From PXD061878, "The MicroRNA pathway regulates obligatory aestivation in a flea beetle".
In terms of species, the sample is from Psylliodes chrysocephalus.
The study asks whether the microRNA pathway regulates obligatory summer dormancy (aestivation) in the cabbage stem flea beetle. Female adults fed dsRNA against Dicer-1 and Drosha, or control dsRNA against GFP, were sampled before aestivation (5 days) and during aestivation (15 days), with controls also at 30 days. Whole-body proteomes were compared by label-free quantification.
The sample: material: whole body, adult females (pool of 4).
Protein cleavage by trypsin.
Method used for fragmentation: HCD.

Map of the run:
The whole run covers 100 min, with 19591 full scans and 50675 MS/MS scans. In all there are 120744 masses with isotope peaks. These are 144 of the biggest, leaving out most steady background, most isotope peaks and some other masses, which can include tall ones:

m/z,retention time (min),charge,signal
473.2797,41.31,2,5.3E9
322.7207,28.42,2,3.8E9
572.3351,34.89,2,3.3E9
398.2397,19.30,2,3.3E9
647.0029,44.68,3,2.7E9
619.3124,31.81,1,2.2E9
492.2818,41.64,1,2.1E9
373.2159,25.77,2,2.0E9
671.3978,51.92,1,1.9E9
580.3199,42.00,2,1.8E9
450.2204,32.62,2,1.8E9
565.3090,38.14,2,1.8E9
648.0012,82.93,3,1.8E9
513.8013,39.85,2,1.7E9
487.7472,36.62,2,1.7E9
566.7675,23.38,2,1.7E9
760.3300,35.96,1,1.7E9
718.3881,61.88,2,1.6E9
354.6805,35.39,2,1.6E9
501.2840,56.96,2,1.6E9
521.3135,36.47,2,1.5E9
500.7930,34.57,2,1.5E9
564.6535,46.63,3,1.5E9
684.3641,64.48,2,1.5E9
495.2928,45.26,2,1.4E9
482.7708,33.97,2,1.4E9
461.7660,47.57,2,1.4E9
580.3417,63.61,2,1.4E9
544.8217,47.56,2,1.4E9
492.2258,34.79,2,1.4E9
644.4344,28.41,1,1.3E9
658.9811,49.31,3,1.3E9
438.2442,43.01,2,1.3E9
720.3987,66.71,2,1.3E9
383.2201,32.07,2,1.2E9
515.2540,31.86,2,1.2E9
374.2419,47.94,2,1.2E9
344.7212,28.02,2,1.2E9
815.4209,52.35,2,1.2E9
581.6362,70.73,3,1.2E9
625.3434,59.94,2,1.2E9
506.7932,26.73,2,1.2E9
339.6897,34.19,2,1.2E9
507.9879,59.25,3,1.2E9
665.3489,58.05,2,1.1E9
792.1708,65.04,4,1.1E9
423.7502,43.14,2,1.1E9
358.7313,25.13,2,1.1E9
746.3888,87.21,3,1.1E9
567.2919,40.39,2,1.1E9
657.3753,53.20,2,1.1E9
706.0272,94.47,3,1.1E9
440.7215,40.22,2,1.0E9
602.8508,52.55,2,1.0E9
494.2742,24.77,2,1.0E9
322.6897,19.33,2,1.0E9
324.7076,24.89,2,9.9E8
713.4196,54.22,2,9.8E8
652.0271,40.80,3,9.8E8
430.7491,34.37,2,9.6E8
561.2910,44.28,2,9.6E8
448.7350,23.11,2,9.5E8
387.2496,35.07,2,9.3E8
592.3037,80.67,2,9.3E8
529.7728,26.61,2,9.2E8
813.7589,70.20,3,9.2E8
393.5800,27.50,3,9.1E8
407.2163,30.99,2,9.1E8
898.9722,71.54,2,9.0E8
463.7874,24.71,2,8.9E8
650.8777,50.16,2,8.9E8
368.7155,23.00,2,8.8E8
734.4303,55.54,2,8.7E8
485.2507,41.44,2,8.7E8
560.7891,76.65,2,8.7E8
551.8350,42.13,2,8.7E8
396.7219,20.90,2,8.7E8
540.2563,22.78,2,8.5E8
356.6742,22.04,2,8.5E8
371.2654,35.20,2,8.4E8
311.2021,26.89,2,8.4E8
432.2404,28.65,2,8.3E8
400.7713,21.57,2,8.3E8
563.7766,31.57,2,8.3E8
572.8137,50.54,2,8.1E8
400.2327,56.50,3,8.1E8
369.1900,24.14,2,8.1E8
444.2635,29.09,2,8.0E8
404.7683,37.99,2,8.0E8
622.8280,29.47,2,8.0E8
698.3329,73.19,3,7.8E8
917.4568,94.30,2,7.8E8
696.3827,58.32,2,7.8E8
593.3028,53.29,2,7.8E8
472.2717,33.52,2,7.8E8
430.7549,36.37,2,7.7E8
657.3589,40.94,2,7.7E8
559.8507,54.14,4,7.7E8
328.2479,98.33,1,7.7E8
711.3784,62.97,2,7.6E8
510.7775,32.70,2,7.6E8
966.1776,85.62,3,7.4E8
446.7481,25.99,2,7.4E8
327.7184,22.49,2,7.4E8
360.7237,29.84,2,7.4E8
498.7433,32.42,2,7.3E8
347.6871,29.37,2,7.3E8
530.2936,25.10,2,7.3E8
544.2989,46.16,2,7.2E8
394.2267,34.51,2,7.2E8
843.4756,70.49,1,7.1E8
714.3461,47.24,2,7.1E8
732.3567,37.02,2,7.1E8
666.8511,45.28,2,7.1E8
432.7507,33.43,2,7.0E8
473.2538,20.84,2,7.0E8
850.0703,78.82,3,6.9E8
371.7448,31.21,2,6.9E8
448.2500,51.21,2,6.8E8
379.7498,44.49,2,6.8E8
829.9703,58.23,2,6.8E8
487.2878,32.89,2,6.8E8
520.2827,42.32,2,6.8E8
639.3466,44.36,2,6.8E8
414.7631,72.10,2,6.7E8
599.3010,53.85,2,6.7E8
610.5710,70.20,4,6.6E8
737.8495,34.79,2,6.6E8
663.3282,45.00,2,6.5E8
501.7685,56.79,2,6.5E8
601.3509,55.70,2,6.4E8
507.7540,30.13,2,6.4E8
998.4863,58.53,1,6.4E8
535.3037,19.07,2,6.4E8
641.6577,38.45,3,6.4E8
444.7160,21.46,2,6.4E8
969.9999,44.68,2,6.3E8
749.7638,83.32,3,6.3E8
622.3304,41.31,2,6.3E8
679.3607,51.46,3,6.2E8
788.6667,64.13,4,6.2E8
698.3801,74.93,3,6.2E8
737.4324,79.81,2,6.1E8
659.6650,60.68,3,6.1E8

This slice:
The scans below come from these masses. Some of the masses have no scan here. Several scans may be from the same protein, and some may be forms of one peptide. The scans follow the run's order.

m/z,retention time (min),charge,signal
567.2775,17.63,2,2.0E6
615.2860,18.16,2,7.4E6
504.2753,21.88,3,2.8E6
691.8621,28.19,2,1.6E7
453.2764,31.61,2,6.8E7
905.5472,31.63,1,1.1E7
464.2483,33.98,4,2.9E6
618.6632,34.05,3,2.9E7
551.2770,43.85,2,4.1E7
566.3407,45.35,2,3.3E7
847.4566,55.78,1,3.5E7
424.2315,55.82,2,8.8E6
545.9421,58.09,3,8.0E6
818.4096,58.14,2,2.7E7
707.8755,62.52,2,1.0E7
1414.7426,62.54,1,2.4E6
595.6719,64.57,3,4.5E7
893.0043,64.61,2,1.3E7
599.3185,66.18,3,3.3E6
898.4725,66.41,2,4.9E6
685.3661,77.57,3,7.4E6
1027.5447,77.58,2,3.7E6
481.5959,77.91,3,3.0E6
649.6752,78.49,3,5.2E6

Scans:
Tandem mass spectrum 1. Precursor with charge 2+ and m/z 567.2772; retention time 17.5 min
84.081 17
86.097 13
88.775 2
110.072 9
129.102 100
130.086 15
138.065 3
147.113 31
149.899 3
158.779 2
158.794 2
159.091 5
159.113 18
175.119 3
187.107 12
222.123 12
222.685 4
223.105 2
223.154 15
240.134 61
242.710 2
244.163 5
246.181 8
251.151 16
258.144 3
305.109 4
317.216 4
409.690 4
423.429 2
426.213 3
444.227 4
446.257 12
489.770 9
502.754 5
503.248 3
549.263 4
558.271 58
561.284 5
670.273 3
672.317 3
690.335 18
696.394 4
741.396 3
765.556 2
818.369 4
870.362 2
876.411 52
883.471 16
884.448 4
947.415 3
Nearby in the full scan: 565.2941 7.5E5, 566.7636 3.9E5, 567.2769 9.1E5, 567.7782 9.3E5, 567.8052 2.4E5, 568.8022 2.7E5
Candidates:
#1 EKWEDEAVK: secure, 99%
Explained peaks: 84.08 = imm K-NH3, 129.10 = y1-H2O, 130.09 = y1-NH3, 147.11 = y1, 159.09 = imm W, 240.13 = b2-H2O, 246.18 = y2, 258.14 = b2, 317.22 = y3, 426.21 = b3-H2O, 444.23 = b3, 446.26 = y4, 502.75 = y8++, 558.27 = p-H2O++, 561.28 = y5, 670.27 = b5-H2O, 672.32 = y6-H2O, 690.34 = y6, 870.36 = b7-H2O, 876.41 = y7

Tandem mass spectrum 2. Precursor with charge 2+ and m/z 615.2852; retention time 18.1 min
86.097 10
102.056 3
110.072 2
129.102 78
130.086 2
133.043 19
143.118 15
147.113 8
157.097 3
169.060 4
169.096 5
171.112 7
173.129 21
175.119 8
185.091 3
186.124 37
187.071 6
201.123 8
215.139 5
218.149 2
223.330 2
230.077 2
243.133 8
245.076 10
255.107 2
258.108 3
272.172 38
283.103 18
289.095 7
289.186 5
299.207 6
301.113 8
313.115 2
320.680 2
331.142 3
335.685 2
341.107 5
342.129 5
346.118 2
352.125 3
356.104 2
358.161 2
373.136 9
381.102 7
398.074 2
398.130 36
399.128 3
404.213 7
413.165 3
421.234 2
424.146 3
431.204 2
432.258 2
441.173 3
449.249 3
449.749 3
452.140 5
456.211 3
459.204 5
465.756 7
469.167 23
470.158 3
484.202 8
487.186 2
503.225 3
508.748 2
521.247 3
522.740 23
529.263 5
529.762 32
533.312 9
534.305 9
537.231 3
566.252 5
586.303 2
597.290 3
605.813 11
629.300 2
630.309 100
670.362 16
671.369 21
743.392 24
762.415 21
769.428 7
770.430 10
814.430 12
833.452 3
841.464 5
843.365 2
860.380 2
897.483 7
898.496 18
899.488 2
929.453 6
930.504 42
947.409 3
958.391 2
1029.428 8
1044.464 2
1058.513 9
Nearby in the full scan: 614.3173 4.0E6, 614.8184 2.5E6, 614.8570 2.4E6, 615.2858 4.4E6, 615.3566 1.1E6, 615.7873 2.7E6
Candidates:
#1 EGNDALPEDAAK: secure, 99%
Explained peaks: 86.10 = imm L/I, 102.06 = a1, 129.10 = y1-H2O, 130.09 = y1-NH3, 147.11 = y1, 169.06 = b2-H2O, 187.07 = b2, 201.12 = y2-NH3, 218.15 = y2, 258.11 = int DAA, 283.10 = b3-H2O, 289.19 = y3, 301.11 = b3, 342.13 = int PED, 398.13 = b4-H2O, 404.21 = y4, 413.17 = int PEDA, 469.17 = b5-H2O, 484.20 = int PEDAA, 630.31 = y6, 743.39 = y7, 814.43 = y8, 929.45 = y9
Looks chimeric with: GLC(+57.02)GAVHTSVAR, 2+, precursor 614.32. Ions: 171.11 = b2, 175.12 = y1, 331.14 = b3, 432.26 = y4, 459.20 = b5, 670.36 = y6, 769.43 = y7, 897.48 = y9

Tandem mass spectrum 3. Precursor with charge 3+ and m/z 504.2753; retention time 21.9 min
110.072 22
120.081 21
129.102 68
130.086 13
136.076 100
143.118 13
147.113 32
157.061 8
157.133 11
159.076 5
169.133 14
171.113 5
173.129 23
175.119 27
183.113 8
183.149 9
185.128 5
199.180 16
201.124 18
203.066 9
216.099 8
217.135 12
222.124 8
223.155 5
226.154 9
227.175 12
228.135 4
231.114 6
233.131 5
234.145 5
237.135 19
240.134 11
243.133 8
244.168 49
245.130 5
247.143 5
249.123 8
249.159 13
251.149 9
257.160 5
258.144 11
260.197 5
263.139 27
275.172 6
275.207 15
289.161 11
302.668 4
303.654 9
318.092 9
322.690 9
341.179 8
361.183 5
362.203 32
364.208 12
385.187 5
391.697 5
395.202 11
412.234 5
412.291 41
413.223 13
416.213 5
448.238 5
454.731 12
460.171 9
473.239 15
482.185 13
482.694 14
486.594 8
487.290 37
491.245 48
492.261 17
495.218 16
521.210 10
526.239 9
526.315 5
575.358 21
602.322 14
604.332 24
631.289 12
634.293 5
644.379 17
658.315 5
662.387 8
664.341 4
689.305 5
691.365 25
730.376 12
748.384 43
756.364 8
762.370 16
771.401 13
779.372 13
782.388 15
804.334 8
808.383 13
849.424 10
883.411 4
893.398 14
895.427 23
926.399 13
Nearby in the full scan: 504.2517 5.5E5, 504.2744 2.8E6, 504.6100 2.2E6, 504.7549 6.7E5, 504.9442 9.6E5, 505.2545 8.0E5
Candidates:
#1 KVAIYSTGSLESQK: secure, 99%
Explained peaks: 129.10 = y1-H2O, 130.09 = y1-NH3, 136.08 = imm Y, 147.11 = y1, 257.16 = y2-H2O, 258.14 = y2-NH3, 275.17 = y2, 302.67 = y5++, 322.69 = b6-H2O++, 362.20 = y3, 412.29 = b4, 416.21 = y8-H2O++, 473.24 = y4-H2O, 491.25 = y4, 575.36 = b5, 604.33 = y5, 644.38 = b6-H2O, 662.39 = b6, 691.37 = y6, 730.38 = y7-H2O, 748.38 = y7, 849.42 = y8

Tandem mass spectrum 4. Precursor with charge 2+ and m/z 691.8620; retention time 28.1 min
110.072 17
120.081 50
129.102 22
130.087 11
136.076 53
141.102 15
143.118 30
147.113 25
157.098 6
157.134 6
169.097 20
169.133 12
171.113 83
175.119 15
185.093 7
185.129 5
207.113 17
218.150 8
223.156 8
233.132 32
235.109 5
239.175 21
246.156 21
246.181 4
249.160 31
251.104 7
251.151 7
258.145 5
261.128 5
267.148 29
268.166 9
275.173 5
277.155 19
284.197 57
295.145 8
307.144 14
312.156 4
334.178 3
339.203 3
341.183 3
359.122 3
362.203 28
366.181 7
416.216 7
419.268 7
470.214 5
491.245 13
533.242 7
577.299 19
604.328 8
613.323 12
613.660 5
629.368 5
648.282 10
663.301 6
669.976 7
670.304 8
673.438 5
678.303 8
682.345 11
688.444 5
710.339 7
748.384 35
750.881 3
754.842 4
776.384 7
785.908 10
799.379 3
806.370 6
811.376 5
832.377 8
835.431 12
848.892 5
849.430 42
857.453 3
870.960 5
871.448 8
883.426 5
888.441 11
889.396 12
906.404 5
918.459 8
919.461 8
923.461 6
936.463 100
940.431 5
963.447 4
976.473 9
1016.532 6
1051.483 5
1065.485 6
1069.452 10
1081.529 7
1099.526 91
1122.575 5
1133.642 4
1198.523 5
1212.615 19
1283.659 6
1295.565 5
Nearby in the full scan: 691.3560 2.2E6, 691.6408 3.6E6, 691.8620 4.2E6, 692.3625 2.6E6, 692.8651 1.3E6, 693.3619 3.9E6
Against scan 3, this peptide measures about 128.09 Da lighter. The peaks in common include that scan's y1, y2, y3, y4, y5, y7 and y8. Moved by the same mass: scan 3's b4 to 284.20 (b3 here).
Candidates:
#1 VAIYSTGSLESQK: secure, 99%
Explained peaks: 129.10 = y1-H2O, 130.09 = y1-NH3, 136.08 = imm Y, 143.12 = a2, 147.11 = y1, 157.13 = int AI-CO, 171.11 = b2, 185.13 = int AI, 249.16 = int IY-CO, 251.10 = int YS, 258.15 = y2-NH3, 275.17 = y2, 277.16 = int IY, 284.20 = b3, 362.20 = y3, 366.18 = y7-NH3++, 416.22 = y8-H2O++, 491.25 = y4, 604.33 = y5, 748.38 = y7, 849.43 = y8, 918.46 = y9-H2O, 919.46 = y9-H2O M+1, 936.46 = y9, 1099.53 = y10, 1212.62 = y11, 1283.66 = y12

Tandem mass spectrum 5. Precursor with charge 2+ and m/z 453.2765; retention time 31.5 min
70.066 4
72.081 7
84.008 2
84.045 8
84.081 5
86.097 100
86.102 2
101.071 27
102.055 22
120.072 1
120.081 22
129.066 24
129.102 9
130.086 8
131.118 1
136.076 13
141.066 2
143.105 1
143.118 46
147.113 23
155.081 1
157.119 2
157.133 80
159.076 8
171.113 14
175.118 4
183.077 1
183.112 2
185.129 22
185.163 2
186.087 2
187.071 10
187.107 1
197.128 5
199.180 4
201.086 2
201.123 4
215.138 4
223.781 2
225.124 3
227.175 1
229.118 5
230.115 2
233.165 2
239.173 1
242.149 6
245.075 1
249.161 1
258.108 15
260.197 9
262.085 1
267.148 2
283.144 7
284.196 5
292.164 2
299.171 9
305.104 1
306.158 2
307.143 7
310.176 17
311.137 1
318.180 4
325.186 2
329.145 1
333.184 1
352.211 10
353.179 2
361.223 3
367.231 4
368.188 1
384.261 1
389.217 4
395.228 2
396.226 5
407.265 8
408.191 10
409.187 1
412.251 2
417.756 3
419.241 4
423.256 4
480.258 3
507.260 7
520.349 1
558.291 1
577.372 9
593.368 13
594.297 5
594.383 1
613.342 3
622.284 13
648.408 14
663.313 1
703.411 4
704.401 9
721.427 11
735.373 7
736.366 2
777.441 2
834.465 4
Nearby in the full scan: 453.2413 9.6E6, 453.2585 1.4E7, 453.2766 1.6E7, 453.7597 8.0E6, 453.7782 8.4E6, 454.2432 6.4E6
Candidates:
#1 ALQGLIYK: probable, 95%
Explained peaks: 84.05 = imm Q-NH3, 84.08 = imm K-NH3, 86.10 = imm L/I, 101.07 = imm Q, 129.10 = y1-H2O, 130.09 = y1-NH3, 136.08 = imm Y, 147.11 = y1, 157.13 = a2, 185.13 = b2, 284.20 = int GLI, 292.16 = y2-H2O, 299.17 = int LQG, 310.18 = y2, 353.18 = b4-NH3, 361.22 = y6++, 417.76 = y7++, 423.26 = y3, 593.37 = y5, 704.40 = y6-NH3, 721.43 = y6
Looks chimeric with: AGEAGLFIK, 2+, precursor 453.26. Ions: 129.07 = b2, 258.11 = b3, 260.20 = y2, 329.15 = b4, 407.27 = y3, 520.35 = y4, 577.37 = y5, 648.41 = y6

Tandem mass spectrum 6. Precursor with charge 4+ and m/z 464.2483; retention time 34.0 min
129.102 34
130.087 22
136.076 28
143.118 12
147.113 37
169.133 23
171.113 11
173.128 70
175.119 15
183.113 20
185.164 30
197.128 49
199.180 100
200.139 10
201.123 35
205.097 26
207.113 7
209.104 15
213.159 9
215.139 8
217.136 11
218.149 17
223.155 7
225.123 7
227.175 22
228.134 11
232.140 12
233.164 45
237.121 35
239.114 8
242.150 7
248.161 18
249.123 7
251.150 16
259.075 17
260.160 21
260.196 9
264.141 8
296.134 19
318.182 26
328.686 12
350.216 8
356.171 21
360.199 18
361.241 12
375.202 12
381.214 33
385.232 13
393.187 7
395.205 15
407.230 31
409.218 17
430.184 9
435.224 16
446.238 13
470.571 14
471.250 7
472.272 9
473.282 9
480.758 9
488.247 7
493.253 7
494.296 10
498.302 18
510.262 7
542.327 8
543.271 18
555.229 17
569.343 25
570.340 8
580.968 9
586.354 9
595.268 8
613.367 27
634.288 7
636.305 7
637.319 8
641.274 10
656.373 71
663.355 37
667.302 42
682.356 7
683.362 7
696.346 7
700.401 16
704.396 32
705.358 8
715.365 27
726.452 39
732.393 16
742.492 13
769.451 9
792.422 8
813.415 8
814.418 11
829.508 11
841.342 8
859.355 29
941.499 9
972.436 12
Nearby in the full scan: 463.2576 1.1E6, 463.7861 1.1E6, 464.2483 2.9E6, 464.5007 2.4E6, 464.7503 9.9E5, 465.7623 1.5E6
Candidates:
#1 LLFAHTTEGDLSAHITK: secure, 99%
Explained peaks: 129.10 = y1-H2O, 130.09 = y1-NH3, 147.11 = y1, 199.18 = a2, 227.18 = b2, 248.16 = y2, 296.13 = int SAH, 328.69 = y6++, 356.17 = int FAH, 361.24 = y3, 385.23 = y7++, 409.22 = int LSAH, 470.57 = y13+++, 471.25 = y9++, 498.30 = y4, 543.27 = b10++, 569.34 = y5, 580.97 = y16+++, 656.37 = y6, 696.35 = y13-H2O++, 705.36 = y13++, 769.45 = y7, 814.42 = y15++, 941.50 = y9

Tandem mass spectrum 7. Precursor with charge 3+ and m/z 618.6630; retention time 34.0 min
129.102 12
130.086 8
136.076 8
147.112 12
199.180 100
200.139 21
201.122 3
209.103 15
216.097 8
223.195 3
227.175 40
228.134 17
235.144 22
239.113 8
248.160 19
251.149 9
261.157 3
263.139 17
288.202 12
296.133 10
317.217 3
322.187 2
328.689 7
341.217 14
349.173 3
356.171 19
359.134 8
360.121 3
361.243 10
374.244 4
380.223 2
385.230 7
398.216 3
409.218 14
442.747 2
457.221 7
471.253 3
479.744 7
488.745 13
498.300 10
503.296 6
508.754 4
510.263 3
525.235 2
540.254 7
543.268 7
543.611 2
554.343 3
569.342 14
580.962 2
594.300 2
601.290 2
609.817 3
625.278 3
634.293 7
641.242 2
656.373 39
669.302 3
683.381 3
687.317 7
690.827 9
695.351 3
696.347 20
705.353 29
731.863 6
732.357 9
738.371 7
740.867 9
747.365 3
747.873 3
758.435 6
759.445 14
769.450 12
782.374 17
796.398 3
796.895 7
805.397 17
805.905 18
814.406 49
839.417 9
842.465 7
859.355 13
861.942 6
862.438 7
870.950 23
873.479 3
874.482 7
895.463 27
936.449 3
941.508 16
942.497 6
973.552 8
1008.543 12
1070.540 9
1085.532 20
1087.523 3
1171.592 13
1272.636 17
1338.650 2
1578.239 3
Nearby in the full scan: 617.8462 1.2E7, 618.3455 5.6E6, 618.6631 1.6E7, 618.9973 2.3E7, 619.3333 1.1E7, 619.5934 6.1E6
Same neutral mass as scan 6, in a different charge state and at about the same time. Recurring here: that scan's y6, y6++, y7, y7++, y9, y9++, y13++ and y15++.
Candidates:
#1 LLFAHTTEGDLSAHITK: secure, 99%
Explained peaks: 129.10 = y1-H2O, 130.09 = y1-NH3, 147.11 = y1, 199.18 = a2, 201.12 = int LS, 209.10 = int AH, 227.18 = b2, 239.11 = int HT, 248.16 = y2, 251.15 = int HI, 261.16 = int LF, 296.13 = int SAH, 322.19 = int AHI, 328.69 = y6++, 356.17 = int FAH, 361.24 = y3, 374.24 = b3, 385.23 = y7++, 409.22 = int LSAH, 442.75 = y8++, 457.22 = int FAHT, 471.25 = y9++, 498.30 = y4, 543.27 = b10++, 569.34 = y5, 656.37 = y6, 683.38 = b6, 696.35 = y13-H2O++, 705.35 = y13++, 731.86 = y14-H2O++, 732.36 = y14-NH3++, 738.37 = b14-H2O++, 740.87 = y14++, 747.37 = b14++, 747.87 = b14++ M+1, 769.45 = y7, 805.40 = y15-H2O++, 805.91 = y15-NH3++, 814.41 = y15++, 861.94 = y16-H2O++, 862.44 = y16-NH3++, 870.95 = y16++, 895.46 = b8-H2O, 941.51 = y9, 1070.54 = y10, 1085.53 = b10, 1171.59 = y11, 1272.64 = y12, 1338.65 = b13-H2O

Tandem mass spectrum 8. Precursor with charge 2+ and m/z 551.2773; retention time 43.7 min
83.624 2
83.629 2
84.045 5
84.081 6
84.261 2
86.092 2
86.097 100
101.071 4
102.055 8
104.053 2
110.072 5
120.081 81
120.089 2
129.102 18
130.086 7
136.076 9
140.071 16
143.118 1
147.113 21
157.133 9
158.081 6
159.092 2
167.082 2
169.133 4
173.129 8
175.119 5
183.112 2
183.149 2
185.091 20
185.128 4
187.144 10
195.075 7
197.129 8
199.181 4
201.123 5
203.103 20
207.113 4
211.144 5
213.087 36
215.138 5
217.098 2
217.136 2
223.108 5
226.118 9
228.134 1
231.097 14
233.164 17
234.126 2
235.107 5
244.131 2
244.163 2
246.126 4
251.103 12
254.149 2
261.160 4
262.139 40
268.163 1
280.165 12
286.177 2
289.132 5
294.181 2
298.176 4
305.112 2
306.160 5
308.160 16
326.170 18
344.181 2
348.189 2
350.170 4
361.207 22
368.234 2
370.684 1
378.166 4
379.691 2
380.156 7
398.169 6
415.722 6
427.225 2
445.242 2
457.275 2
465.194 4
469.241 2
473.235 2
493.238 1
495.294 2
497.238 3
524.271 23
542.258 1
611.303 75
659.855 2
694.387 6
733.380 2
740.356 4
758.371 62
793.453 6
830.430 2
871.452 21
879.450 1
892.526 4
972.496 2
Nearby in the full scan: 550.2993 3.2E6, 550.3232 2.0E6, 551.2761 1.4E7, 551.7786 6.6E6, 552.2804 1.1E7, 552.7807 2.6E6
Candidates:
#1 ETLFSYVDK: secure, 99%
Explained peaks: 84.05 = imm E-H2O, 84.08 = imm K-NH3, 86.10 = imm L/I, 102.06 = a1, 120.08 = imm F, 129.10 = y1-H2O, 130.09 = y1-NH3, 136.08 = imm Y, 147.11 = y1, 187.14 = int TL-CO, 197.13 = int TL-H2O, 203.10 = a2, 207.11 = int FS-CO, 213.09 = b2-H2O, 215.14 = int TL, 217.10 = int FS-H2O, 223.11 = int SY-CO, 231.10 = b2, 233.16 = int LF-CO, 235.11 = int FS, 244.13 = y2-H2O, 251.10 = int SY, 261.16 = int LF, 262.14 = y2, 326.17 = b3-H2O, 344.18 = b3, 348.19 = int LFS, 350.17 = int SYV, 361.21 = y3, 370.68 = y6-H2O++, 378.17 = int YVD, 379.69 = y6++, 398.17 = int FSY, 427.23 = y7-H2O++, 465.19 = int SYVD, 473.24 = b4-H2O, 497.24 = int FSYV, 524.27 = y4, 611.30 = y5, 740.36 = y6-H2O, 758.37 = y6, 871.45 = y7, 972.50 = y8

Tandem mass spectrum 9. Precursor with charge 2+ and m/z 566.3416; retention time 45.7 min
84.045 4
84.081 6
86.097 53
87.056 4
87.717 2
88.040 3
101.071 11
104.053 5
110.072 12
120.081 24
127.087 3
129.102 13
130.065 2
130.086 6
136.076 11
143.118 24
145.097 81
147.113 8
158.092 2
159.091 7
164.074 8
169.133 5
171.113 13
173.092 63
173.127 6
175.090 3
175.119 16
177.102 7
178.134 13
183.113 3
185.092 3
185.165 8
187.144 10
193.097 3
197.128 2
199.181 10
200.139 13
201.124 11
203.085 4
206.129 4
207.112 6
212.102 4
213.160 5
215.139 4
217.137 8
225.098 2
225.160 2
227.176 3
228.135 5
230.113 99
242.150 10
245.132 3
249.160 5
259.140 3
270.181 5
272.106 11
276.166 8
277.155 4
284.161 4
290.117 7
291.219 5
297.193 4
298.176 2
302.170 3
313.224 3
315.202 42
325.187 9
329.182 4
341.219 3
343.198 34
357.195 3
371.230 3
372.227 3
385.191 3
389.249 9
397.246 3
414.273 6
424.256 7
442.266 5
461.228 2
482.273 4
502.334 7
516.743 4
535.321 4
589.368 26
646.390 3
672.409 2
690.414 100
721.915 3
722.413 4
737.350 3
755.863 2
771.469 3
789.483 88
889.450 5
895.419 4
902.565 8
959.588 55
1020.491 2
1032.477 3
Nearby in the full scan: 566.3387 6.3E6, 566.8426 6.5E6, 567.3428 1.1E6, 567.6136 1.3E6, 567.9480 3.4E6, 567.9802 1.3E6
Candidates:
#1 TAGLVTSLITR: secure, 99%
Explained peaks: 86.10 = imm L/I, 143.12 = int GL-CO, 145.10 = a2, 158.09 = y1-NH3, 171.11 = int GL, 173.09 = b2, 173.13 = int VT-CO, 175.12 = y1, 183.11 = int VT-H2O, 185.17 = int LV-CO, 187.14 = int IT-CO, 197.13 = int IT-H2O, 199.18 = int LI-CO, 201.12 = int VT, 212.10 = b3-H2O, 213.16 = int LV, 215.14 = int IT, 227.18 = int LI, 230.11 = b3, 242.15 = int AGL, 259.14 = y2-NH3, 270.18 = int GLV, 276.17 = y2, 284.16 = int TSL-H2O, 302.17 = int TSL, 315.20 = a4, 325.19 = b4-H2O, 341.22 = int AGLV, 343.20 = b4, 371.23 = int GLVT, 372.23 = y3-NH3, 389.25 = y3, 414.27 = a5, 424.26 = b5-H2O, 442.27 = b5, 502.33 = y4, 589.37 = y5, 672.41 = y6-H2O, 690.41 = y6, 771.47 = y7-H2O, 789.48 = y7, 902.57 = y8, 959.59 = y9

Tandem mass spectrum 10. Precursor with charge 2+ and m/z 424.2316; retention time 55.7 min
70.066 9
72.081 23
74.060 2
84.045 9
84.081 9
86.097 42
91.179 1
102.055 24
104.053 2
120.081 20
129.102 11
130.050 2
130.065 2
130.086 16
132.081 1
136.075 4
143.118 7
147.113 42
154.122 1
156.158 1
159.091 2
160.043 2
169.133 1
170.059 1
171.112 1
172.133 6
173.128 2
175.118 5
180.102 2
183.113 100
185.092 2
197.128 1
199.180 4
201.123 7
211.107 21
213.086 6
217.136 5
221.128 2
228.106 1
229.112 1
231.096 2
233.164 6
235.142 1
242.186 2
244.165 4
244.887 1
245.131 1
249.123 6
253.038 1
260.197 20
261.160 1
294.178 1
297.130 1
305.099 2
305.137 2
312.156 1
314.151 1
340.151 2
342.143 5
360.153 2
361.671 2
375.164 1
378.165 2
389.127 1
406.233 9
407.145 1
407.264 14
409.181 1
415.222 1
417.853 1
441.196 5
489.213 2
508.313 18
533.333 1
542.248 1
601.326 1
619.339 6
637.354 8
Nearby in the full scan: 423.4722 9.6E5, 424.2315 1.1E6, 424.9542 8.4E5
Candidates:
#1 (-17.03)-QVETFLK: secure, 99%
Explained peaks: 72.08 = imm V, 74.06 = imm T, 84.05 = a1, 84.08 = imm K-NH3, 86.10 = imm L/I, 102.06 = imm E, 120.08 = imm F, 129.10 = y1-H2O, 130.09 = y1-NH3, 147.11 = y1, 183.11 = a2, 211.11 = b2, 213.09 = int ET-H2O, 221.13 = int TF-CO, 231.10 = int ET, 233.16 = int FL-CO, 242.19 = y2-H2O, 249.12 = int TF, 260.20 = y2, 261.16 = int FL, 312.16 = a3, 340.15 = b3, 360.15 = int ETF-H2O, 378.17 = int ETF, 407.26 = y3, 415.22 = p-H2O++, 441.20 = b4, 508.31 = y4, 619.34 = y5-H2O, 637.35 = y5

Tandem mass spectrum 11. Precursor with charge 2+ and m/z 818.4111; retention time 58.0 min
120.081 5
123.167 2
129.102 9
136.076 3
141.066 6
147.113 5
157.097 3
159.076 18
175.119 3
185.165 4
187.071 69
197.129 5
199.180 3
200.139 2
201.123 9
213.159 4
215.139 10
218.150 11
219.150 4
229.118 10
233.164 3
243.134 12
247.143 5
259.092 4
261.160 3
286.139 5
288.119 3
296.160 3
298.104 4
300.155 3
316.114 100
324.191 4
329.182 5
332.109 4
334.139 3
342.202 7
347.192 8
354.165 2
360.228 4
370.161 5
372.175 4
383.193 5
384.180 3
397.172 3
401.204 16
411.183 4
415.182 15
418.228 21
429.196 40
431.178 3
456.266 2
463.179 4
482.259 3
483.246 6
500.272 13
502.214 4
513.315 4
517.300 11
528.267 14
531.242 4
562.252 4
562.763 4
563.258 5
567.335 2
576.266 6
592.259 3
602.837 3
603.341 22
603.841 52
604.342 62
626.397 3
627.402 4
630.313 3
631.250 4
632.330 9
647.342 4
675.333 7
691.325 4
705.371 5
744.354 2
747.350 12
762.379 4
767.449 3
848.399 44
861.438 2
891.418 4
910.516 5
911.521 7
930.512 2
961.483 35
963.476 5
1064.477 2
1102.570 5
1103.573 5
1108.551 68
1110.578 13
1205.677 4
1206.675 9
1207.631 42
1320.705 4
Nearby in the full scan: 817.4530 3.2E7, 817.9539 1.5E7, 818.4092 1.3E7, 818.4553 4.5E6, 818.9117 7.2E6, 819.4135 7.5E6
Candidates:
#1 GEEIVFITDDVAEAK: secure, 99%
Explained peaks: 120.08 = imm F, 129.10 = y1-H2O, 147.11 = y1, 159.08 = a2, 185.17 = int IV-CO, 187.07 = b2, 197.13 = int IT-H2O, 200.14 = y2-H2O, 201.12 = y2-NH3, 213.16 = int IV, 215.14 = int IT, 218.15 = y2, 219.15 = int VF-CO, 233.16 = int FI-CO, 243.13 = int EI, 247.14 = int VF, 259.09 = int EE, 261.16 = int FI, 286.14 = int DVA, 288.12 = a3, 298.10 = b3-H2O, 300.16 = int VAE, 316.11 = b3, 324.19 = int EIV-H2O, 329.18 = y3-H2O, 332.11 = int TDD, 342.20 = int EIV, 347.19 = y3, 354.17 = int EEI-H2O, 360.23 = int IVF, 372.18 = int EEI, 401.20 = y4-NH3, 411.18 = b4-H2O, 415.18 = int DVAE, 418.23 = y4, 429.20 = b4, 431.18 = int TDDV, 500.27 = y5-NH3, 517.30 = y5, 528.27 = b5, 632.33 = y6, 647.34 = a6, 675.33 = b6, 747.35 = y7, 848.40 = y8, 961.48 = y9, 1108.55 = y10, 1207.63 = y11, 1320.71 = y12
Looks chimeric with: NDKLEHMAANILGDYSLAAHIR, 3+, precursor 818.09. Ions: 175.12 = y1, 567.34 = y5, 767.45 = y7, 930.51 = y8, 1102.57 = y10

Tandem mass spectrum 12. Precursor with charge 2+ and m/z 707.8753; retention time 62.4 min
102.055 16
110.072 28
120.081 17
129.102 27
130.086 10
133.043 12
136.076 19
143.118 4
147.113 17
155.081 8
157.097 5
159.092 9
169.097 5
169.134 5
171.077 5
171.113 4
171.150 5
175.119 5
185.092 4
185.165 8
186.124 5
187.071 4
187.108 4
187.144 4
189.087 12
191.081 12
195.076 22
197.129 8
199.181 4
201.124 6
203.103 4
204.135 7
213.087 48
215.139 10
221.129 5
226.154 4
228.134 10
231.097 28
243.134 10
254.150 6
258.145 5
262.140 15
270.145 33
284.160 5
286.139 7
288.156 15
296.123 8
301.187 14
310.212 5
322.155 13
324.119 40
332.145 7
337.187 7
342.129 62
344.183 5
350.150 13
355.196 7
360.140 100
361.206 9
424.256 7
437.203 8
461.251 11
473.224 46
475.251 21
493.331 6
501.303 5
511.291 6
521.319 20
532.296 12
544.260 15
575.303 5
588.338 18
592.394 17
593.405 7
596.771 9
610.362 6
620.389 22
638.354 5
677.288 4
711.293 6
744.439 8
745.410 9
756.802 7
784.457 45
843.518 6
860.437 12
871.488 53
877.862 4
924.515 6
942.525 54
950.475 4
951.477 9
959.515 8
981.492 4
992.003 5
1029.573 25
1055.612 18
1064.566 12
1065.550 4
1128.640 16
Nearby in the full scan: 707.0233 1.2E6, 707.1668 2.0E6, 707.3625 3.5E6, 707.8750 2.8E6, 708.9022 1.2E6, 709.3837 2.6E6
Candidates:
#1 (+42.01)-STELASPVLNVDK: secure, 99%
Explained peaks: 102.06 = a1, 129.10 = y1-H2O, 130.09 = y1-NH3, 147.11 = y1, 157.10 = int SP-CO, 169.13 = int PV-CO, 185.09 = int SP, 197.13 = int PV, 203.10 = a2, 213.09 = b2-H2O, 215.14 = int EL-CO, 228.13 = int LN, 231.10 = b2, 243.13 = int EL, 262.14 = y2, 284.16 = int SPV, 310.21 = int PVL, 332.15 = a3, 342.13 = b3-H2O, 344.18 = y3-NH3, 355.20 = int ASPV, 360.14 = b3, 361.21 = y3, 424.26 = int PVLN, 473.22 = b4, 475.25 = y4, 544.26 = b5, 588.34 = y5, 638.35 = int PVLNVD, 784.46 = y7, 871.49 = y8, 924.52 = y9-H2O, 942.53 = y9, 1055.61 = y10
Looks chimeric with: TSVVGEVLVAWQK, 2+, precursor 708.40. Ions: 189.09 = b2, 288.16 = b3, 461.25 = y3, 744.44 = y6, 1029.57 = y9, 1128.64 = y10

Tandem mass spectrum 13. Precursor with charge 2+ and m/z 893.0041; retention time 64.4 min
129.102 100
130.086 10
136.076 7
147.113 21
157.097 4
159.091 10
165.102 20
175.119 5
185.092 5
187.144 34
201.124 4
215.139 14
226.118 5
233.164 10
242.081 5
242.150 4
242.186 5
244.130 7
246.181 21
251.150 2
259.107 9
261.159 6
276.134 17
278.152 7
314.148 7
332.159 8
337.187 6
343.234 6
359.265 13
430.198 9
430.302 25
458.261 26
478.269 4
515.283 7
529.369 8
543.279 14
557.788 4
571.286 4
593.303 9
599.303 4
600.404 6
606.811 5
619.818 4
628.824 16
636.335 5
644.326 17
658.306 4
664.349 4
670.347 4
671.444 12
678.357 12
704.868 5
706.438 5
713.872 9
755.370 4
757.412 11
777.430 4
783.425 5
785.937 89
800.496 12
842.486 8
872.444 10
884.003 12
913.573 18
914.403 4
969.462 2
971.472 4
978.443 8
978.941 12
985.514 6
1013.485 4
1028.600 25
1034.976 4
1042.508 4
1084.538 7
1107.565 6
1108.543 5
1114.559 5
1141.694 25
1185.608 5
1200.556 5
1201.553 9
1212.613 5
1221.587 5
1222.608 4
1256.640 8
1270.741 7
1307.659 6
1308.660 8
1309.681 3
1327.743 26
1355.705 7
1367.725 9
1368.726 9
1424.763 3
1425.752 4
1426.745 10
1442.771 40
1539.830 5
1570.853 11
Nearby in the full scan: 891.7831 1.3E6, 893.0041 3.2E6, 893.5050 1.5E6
Candidates:
#1 TLKDGELDLEAAVALVK: secure, 99%
Explained peaks: 129.10 = y1-H2O, 130.09 = y1-NH3, 147.11 = y1, 187.14 = a2, 215.14 = b2, 242.15 = int AAV, 242.19 = int LK, 244.13 = int KD, 246.18 = y2, 343.23 = b3, 359.27 = y3, 430.30 = y4, 458.26 = b4, 515.28 = b5, 529.37 = y5, 557.79 = b10++, 593.30 = b11++, 600.40 = y6, 619.82 = b12-H2O++, 628.82 = b12++, 644.33 = b6, 671.44 = y7, 678.36 = b13++, 704.87 = b14-H2O++, 713.87 = b14++, 757.41 = b7, 777.43 = y15-NH3++, 785.94 = y15++, 800.50 = y8, 842.49 = y16++, 872.44 = b8, 884.00 = p-H2O++, 913.57 = y9, 985.51 = b9, 1028.60 = y10, 1114.56 = b10, 1141.69 = y11, 1185.61 = b11, 1256.64 = b12, 1270.74 = y12, 1327.74 = y13, 1355.71 = b13, 1424.76 = y14-H2O, 1425.75 = y14-NH3, 1426.75 = b14, 1442.77 = y14, 1539.83 = b15, 1570.85 = y15

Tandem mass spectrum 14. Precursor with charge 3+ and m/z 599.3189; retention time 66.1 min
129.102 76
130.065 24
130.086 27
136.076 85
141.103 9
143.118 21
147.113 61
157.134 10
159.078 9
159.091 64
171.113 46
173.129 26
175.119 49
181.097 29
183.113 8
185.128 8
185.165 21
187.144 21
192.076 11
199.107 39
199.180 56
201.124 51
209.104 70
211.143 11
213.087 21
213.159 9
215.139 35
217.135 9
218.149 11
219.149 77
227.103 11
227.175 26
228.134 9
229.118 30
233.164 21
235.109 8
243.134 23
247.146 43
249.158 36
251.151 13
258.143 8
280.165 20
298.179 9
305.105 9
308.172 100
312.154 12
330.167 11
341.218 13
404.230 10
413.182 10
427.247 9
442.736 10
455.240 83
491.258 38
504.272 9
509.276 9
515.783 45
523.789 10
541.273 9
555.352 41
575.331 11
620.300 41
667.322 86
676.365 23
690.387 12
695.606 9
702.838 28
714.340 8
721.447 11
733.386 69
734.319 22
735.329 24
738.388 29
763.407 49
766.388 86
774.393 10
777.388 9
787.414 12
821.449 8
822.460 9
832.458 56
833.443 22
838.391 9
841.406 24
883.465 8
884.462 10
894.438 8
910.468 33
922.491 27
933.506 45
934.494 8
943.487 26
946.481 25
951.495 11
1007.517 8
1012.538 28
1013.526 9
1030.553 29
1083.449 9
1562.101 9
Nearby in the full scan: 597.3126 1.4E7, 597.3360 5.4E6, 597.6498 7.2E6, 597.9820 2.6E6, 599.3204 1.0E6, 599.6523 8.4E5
Candidates:
#1 AHVFPDVPTVLESWAK: secure, 99%
Explained peaks: 129.10 = y1-H2O, 130.09 = y1-NH3, 147.11 = y1, 159.09 = imm W, 201.12 = y2-NH3, 209.10 = b2, 218.15 = y2, 280.17 = int VPT-H2O, 298.18 = int VPT, 308.17 = b3, 312.15 = int PDV, 330.17 = int LES, 404.23 = y3, 427.25 = a4, 455.24 = b4, 491.26 = y4, 515.78 = y9++, 620.30 = y5, 667.32 = b6, 733.39 = y6, 738.39 = a7, 766.39 = b7, 832.46 = y7, 933.51 = y8, 946.48 = b9-H2O, 1012.54 = y9-H2O, 1013.53 = y9-NH3, 1030.55 = y9

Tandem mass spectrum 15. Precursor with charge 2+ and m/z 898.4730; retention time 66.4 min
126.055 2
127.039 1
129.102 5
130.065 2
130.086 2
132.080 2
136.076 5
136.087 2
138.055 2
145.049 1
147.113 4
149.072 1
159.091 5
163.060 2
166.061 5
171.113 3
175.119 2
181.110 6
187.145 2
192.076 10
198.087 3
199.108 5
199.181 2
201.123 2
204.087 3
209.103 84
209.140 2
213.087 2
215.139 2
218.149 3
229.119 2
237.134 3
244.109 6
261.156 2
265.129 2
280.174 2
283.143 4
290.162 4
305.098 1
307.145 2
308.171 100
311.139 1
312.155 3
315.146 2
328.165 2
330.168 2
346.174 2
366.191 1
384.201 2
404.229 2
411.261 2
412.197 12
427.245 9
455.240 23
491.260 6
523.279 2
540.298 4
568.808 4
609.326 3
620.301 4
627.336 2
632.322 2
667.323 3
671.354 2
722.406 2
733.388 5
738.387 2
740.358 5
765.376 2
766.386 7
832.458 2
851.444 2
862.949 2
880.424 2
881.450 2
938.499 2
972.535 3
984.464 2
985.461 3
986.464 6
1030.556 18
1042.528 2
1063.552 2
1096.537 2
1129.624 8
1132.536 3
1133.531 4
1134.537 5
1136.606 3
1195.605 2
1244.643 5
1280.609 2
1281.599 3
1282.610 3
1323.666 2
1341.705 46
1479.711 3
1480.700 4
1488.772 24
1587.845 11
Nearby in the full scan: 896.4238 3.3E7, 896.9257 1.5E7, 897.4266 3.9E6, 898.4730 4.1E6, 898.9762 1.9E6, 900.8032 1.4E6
Same neutral mass as scan 14, at another charge and at about the same time. The peaks in common include that scan's y1, y2, y3, y4, y5, y6, y7 and y9.
Candidates:
#1 AHVFPDVPTVLESWAK: secure, 99%
Explained peaks: 129.10 = y1-H2O, 130.09 = y1-NH3, 147.11 = y1, 159.09 = imm W, 171.11 = int PT-CO, 181.11 = a2, 199.11 = int PT, 201.12 = y2-NH3, 209.10 = b2, 209.14 = int HV-CO, 213.09 = int PD, 218.15 = y2, 237.13 = int HV, 280.17 = a3, 290.16 = b3-H2O, 308.17 = b3, 312.16 = int PDV, 330.17 = int LES, 384.20 = int HVF, 404.23 = y3, 411.26 = int PTVL, 427.25 = a4, 455.24 = b4, 491.26 = y4, 523.28 = b10-H2O++, 540.30 = int PTVLE, 609.33 = int PDVPTV, 620.30 = y5, 627.34 = int PTVLES, 667.32 = b6, 671.35 = y12++, 733.39 = y6, 738.39 = a7, 766.39 = b7, 832.46 = y7, 862.95 = y15++, 1030.56 = y9, 1063.55 = b10, 1129.62 = y10, 1244.64 = y11, 1341.71 = y12, 1488.77 = y13, 1587.85 = y14

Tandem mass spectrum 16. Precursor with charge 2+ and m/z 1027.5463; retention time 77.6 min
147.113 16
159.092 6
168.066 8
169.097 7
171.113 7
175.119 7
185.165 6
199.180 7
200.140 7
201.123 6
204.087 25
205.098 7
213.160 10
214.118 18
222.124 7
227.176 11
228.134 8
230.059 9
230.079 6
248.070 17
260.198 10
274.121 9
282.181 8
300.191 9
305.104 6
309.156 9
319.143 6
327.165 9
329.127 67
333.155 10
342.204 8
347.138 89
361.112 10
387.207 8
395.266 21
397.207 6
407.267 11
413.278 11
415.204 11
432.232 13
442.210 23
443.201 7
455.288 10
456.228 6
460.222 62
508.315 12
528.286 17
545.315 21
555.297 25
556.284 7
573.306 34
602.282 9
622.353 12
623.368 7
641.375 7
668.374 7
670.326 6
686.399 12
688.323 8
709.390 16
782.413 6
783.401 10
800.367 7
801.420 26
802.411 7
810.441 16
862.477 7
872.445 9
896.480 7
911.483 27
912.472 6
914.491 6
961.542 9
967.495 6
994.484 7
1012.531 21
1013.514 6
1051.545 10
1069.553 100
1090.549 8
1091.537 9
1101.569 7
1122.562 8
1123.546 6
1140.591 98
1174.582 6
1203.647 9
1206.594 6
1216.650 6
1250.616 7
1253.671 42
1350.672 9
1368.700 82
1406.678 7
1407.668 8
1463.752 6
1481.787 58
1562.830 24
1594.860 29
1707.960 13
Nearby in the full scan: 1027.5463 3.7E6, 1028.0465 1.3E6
Candidates:
#1 C(+57.02)SVLLLDIAGTTTSNTFLK: secure, 99%
Explained peaks: 147.11 = y1, 185.17 = int VL-CO, 199.18 = int LL-CO, 213.16 = int VL, 227.18 = int LL, 230.06 = b2-H2O, 248.07 = b2, 260.20 = y2, 282.18 = int SVL-H2O, 300.19 = int SVL, 319.14 = a3, 329.13 = b3-H2O, 342.20 = int LLD, 347.14 = b3, 407.27 = y3, 413.28 = int SVLL, 442.21 = b4-H2O, 455.29 = int LLLD, 460.22 = b4, 508.32 = y4, 545.32 = a5, 555.30 = b5-H2O, 573.31 = b5, 622.35 = y5, 668.37 = b6-H2O, 686.40 = b6, 709.39 = y6, 783.40 = b7-H2O, 801.42 = b7, 810.44 = y7, 911.48 = y8, 914.49 = b8, 1012.53 = y9, 1051.55 = y10-H2O, 1069.55 = y10, 1140.59 = y11, 1253.67 = y12, 1368.70 = y13, 1481.79 = y14, 1594.86 = y15, 1707.96 = y16

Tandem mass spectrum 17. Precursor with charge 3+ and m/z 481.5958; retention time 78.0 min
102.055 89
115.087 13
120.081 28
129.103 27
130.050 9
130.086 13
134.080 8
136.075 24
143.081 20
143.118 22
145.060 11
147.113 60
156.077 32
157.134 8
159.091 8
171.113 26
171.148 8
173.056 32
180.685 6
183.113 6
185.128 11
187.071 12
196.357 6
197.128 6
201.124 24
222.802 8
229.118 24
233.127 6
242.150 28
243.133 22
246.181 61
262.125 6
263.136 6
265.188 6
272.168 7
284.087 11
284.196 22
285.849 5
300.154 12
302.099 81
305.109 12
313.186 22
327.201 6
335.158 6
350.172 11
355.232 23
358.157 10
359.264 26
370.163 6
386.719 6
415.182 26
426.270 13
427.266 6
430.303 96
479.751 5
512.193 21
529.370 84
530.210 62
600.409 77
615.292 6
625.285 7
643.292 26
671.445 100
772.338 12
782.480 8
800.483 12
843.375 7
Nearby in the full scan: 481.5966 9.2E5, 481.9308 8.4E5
Against scan 13, this peptide measures about 342.23 Da lighter. Recurring here: that scan's y1, y2, y3, y4, y5, y6, y7 and y8. Shifted by that mass: that scan's b5 to 173.06 (b2 here), b6 to 302.10 (b3 here), b7 to 415.18 (b4 here), b8 to 530.21 (b5 here), b9 to 643.29 (b6 here).
Candidates:
#1 DGELDLEAAVALVK: secure, 99%
Explained peaks: 102.06 = imm E, 115.09 = int AA-CO, 129.10 = y1-H2O, 130.09 = y1-NH3, 143.08 = int AA, 143.12 = int AV-CO, 145.06 = a2, 147.11 = y1, 157.13 = int AL-CO, 171.11 = int AV, 173.06 = b2, 185.13 = int AL, 187.07 = int GE, 201.12 = int LD-CO, 229.12 = int LD, 242.15 = int AAV, 243.13 = int EL, 246.18 = y2, 265.19 = y5++, 284.09 = b3-H2O, 284.20 = int VAL, 300.15 = int GEL, 302.10 = b3, 313.19 = int AAVA, 355.23 = int AVAL, 359.26 = y3, 415.18 = b4, 430.30 = y4, 512.19 = b5-H2O, 529.37 = y5, 530.21 = b5, 600.41 = y6, 625.29 = b6-H2O, 643.29 = b6, 671.45 = y7, 772.34 = b7, 782.48 = y8-H2O, 800.48 = y8, 843.38 = b8

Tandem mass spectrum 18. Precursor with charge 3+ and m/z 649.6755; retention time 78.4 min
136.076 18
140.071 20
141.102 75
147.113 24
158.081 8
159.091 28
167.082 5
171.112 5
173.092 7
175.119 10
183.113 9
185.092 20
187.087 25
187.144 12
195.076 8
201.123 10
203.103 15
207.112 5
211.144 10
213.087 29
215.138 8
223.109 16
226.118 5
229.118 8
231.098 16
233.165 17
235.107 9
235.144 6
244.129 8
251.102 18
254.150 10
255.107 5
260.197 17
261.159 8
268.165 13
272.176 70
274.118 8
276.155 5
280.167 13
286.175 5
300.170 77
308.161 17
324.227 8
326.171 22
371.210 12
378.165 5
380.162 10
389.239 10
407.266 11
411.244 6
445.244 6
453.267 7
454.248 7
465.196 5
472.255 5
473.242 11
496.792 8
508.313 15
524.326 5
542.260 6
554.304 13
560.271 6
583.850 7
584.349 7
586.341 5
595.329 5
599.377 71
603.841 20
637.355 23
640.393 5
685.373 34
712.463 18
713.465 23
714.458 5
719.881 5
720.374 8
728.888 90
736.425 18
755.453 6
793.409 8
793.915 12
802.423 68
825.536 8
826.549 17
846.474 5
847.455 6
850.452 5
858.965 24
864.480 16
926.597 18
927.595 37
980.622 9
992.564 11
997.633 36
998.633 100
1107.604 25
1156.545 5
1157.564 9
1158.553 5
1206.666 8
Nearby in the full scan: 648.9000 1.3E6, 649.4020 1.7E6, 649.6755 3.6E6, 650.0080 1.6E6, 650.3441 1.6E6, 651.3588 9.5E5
Against scan 8, this peptide measures about 845.46 Da heavier. The peaks in common include scan 8's b2 and y1. Shifted by that mass, divided by the ion's charge: scan 8's y2 to 1107.60 (y9 here), y3 to 1206.67 (y10 here), y6++ to 802.42 (y13++ here).
Candidates:
#1 ETLFSYVDKQVETFLK: secure, 99%
Explained peaks: 136.08 = imm Y, 147.11 = y1, 203.10 = a2, 213.09 = b2-H2O, 231.10 = b2, 260.20 = y2, 326.17 = b3-H2O, 378.17 = int YVD, 407.27 = y3, 465.20 = int SYVD, 473.24 = b4-H2O, 496.79 = y8++, 508.31 = y4, 554.30 = y9++, 560.27 = b5-H2O, 595.33 = y10-NH3++, 603.84 = y10++, 637.36 = y5, 685.37 = y11++, 719.88 = y12-H2O++, 720.37 = y12-NH3++, 728.89 = y12++, 736.43 = y6, 793.92 = y13-NH3++, 802.42 = y13++, 846.47 = y7-H2O, 847.46 = y7-NH3, 850.45 = y14-NH3++, 858.97 = y14++, 864.48 = y7, 1107.60 = y9, 1206.67 = y10
Looks chimeric with: LWATLIPLLEK, 2+, precursor 648.90. Ions: 276.16 = y2, 300.17 = b2, 371.21 = b3, 389.24 = y3, 472.26 = b4, 599.38 = y5, 712.46 = y6, 926.60 = y8, 997.63 = y9

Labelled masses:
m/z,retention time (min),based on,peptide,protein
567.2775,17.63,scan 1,EKWEDEAVK,Enolase-phosphatase E1 (A0A9P0GIT0)
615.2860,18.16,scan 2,EGNDALPEDAAK,Enolase-phosphatase E1 (A0A9P0GIT0)
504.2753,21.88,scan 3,KVAIYSTGSLESQK,Enolase-phosphatase E1 (A0A9P0GIT0)
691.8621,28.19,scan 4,VAIYSTGSLESQK,Enolase-phosphatase E1 (A0A9P0GIT0)
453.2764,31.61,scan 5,ALQGLIYK,Enolase-phosphatase E1 (A0A9P0GIT0)
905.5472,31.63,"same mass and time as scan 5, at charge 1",ALQGLIYK,Enolase-phosphatase E1 (A0A9P0GIT0)
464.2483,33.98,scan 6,LLFAHTTEGDLSAHITK,Enolase-phosphatase E1 (A0A9P0GIT0)
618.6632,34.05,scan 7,LLFAHTTEGDLSAHITK,Enolase-phosphatase E1 (A0A9P0GIT0)
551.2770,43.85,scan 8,ETLFSYVDK,Enolase-phosphatase E1 (A0A9P0GIT0)
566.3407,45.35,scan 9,TAGLVTSLITR,Enolase-phosphatase E1 (A0A9P0GIT0)
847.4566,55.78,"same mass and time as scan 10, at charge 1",(-17.03)-QVETFLK,Enolase-phosphatase E1 (A0A9P0GIT0)
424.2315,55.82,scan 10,(-17.03)-QVETFLK,Enolase-phosphatase E1 (A0A9P0GIT0)
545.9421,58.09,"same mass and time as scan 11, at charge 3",GEEIVFITDDVAEAK,Enolase-phosphatase E1 (A0A9P0GIT0)
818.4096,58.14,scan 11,GEEIVFITDDVAEAK,Enolase-phosphatase E1 (A0A9P0GIT0)
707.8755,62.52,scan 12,(+42.01)-STELASPVLNVDK,Enolase-phosphatase E1 (A0A9P0GIT0)
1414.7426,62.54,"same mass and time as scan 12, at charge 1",(+42.01)-STELASPVLNVDK,Enolase-phosphatase E1 (A0A9P0GIT0)
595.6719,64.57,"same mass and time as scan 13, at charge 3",TLKDGELDLEAAVALVK,Enolase-phosphatase E1 (A0A9P0GIT0)
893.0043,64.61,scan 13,TLKDGELDLEAAVALVK,Enolase-phosphatase E1 (A0A9P0GIT0)
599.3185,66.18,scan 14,AHVFPDVPTVLESWAK,Enolase-phosphatase E1 (A0A9P0GIT0)
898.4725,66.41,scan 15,AHVFPDVPTVLESWAK,Enolase-phosphatase E1 (A0A9P0GIT0)
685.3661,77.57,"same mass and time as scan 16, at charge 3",C(+57.02)SVLLLDIAGTTTSNTFLK,Enolase-phosphatase E1 (A0A9P0GIT0)
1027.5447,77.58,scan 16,C(+57.02)SVLLLDIAGTTTSNTFLK,Enolase-phosphatase E1 (A0A9P0GIT0)
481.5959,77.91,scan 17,DGELDLEAAVALVK,Enolase-phosphatase E1 (A0A9P0GIT0)
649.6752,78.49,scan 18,ETLFSYVDKQVETFLK,Enolase-phosphatase E1 (A0A9P0GIT0)

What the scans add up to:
- Scans 1, 2, 3, 4, 5, 6, 7, 8, 9, 10, 11, 12, 13, 14, 15, 16, 17 and 18: 16 peptides of Enolase-phosphatase E1 (PSYICH_LOCUS10819, A0A9P0GIT0). These scans cover residues 2-58, 63-79, 93-100, 110-125, 128-158, 184-198 and 202-224 of its 762 residues.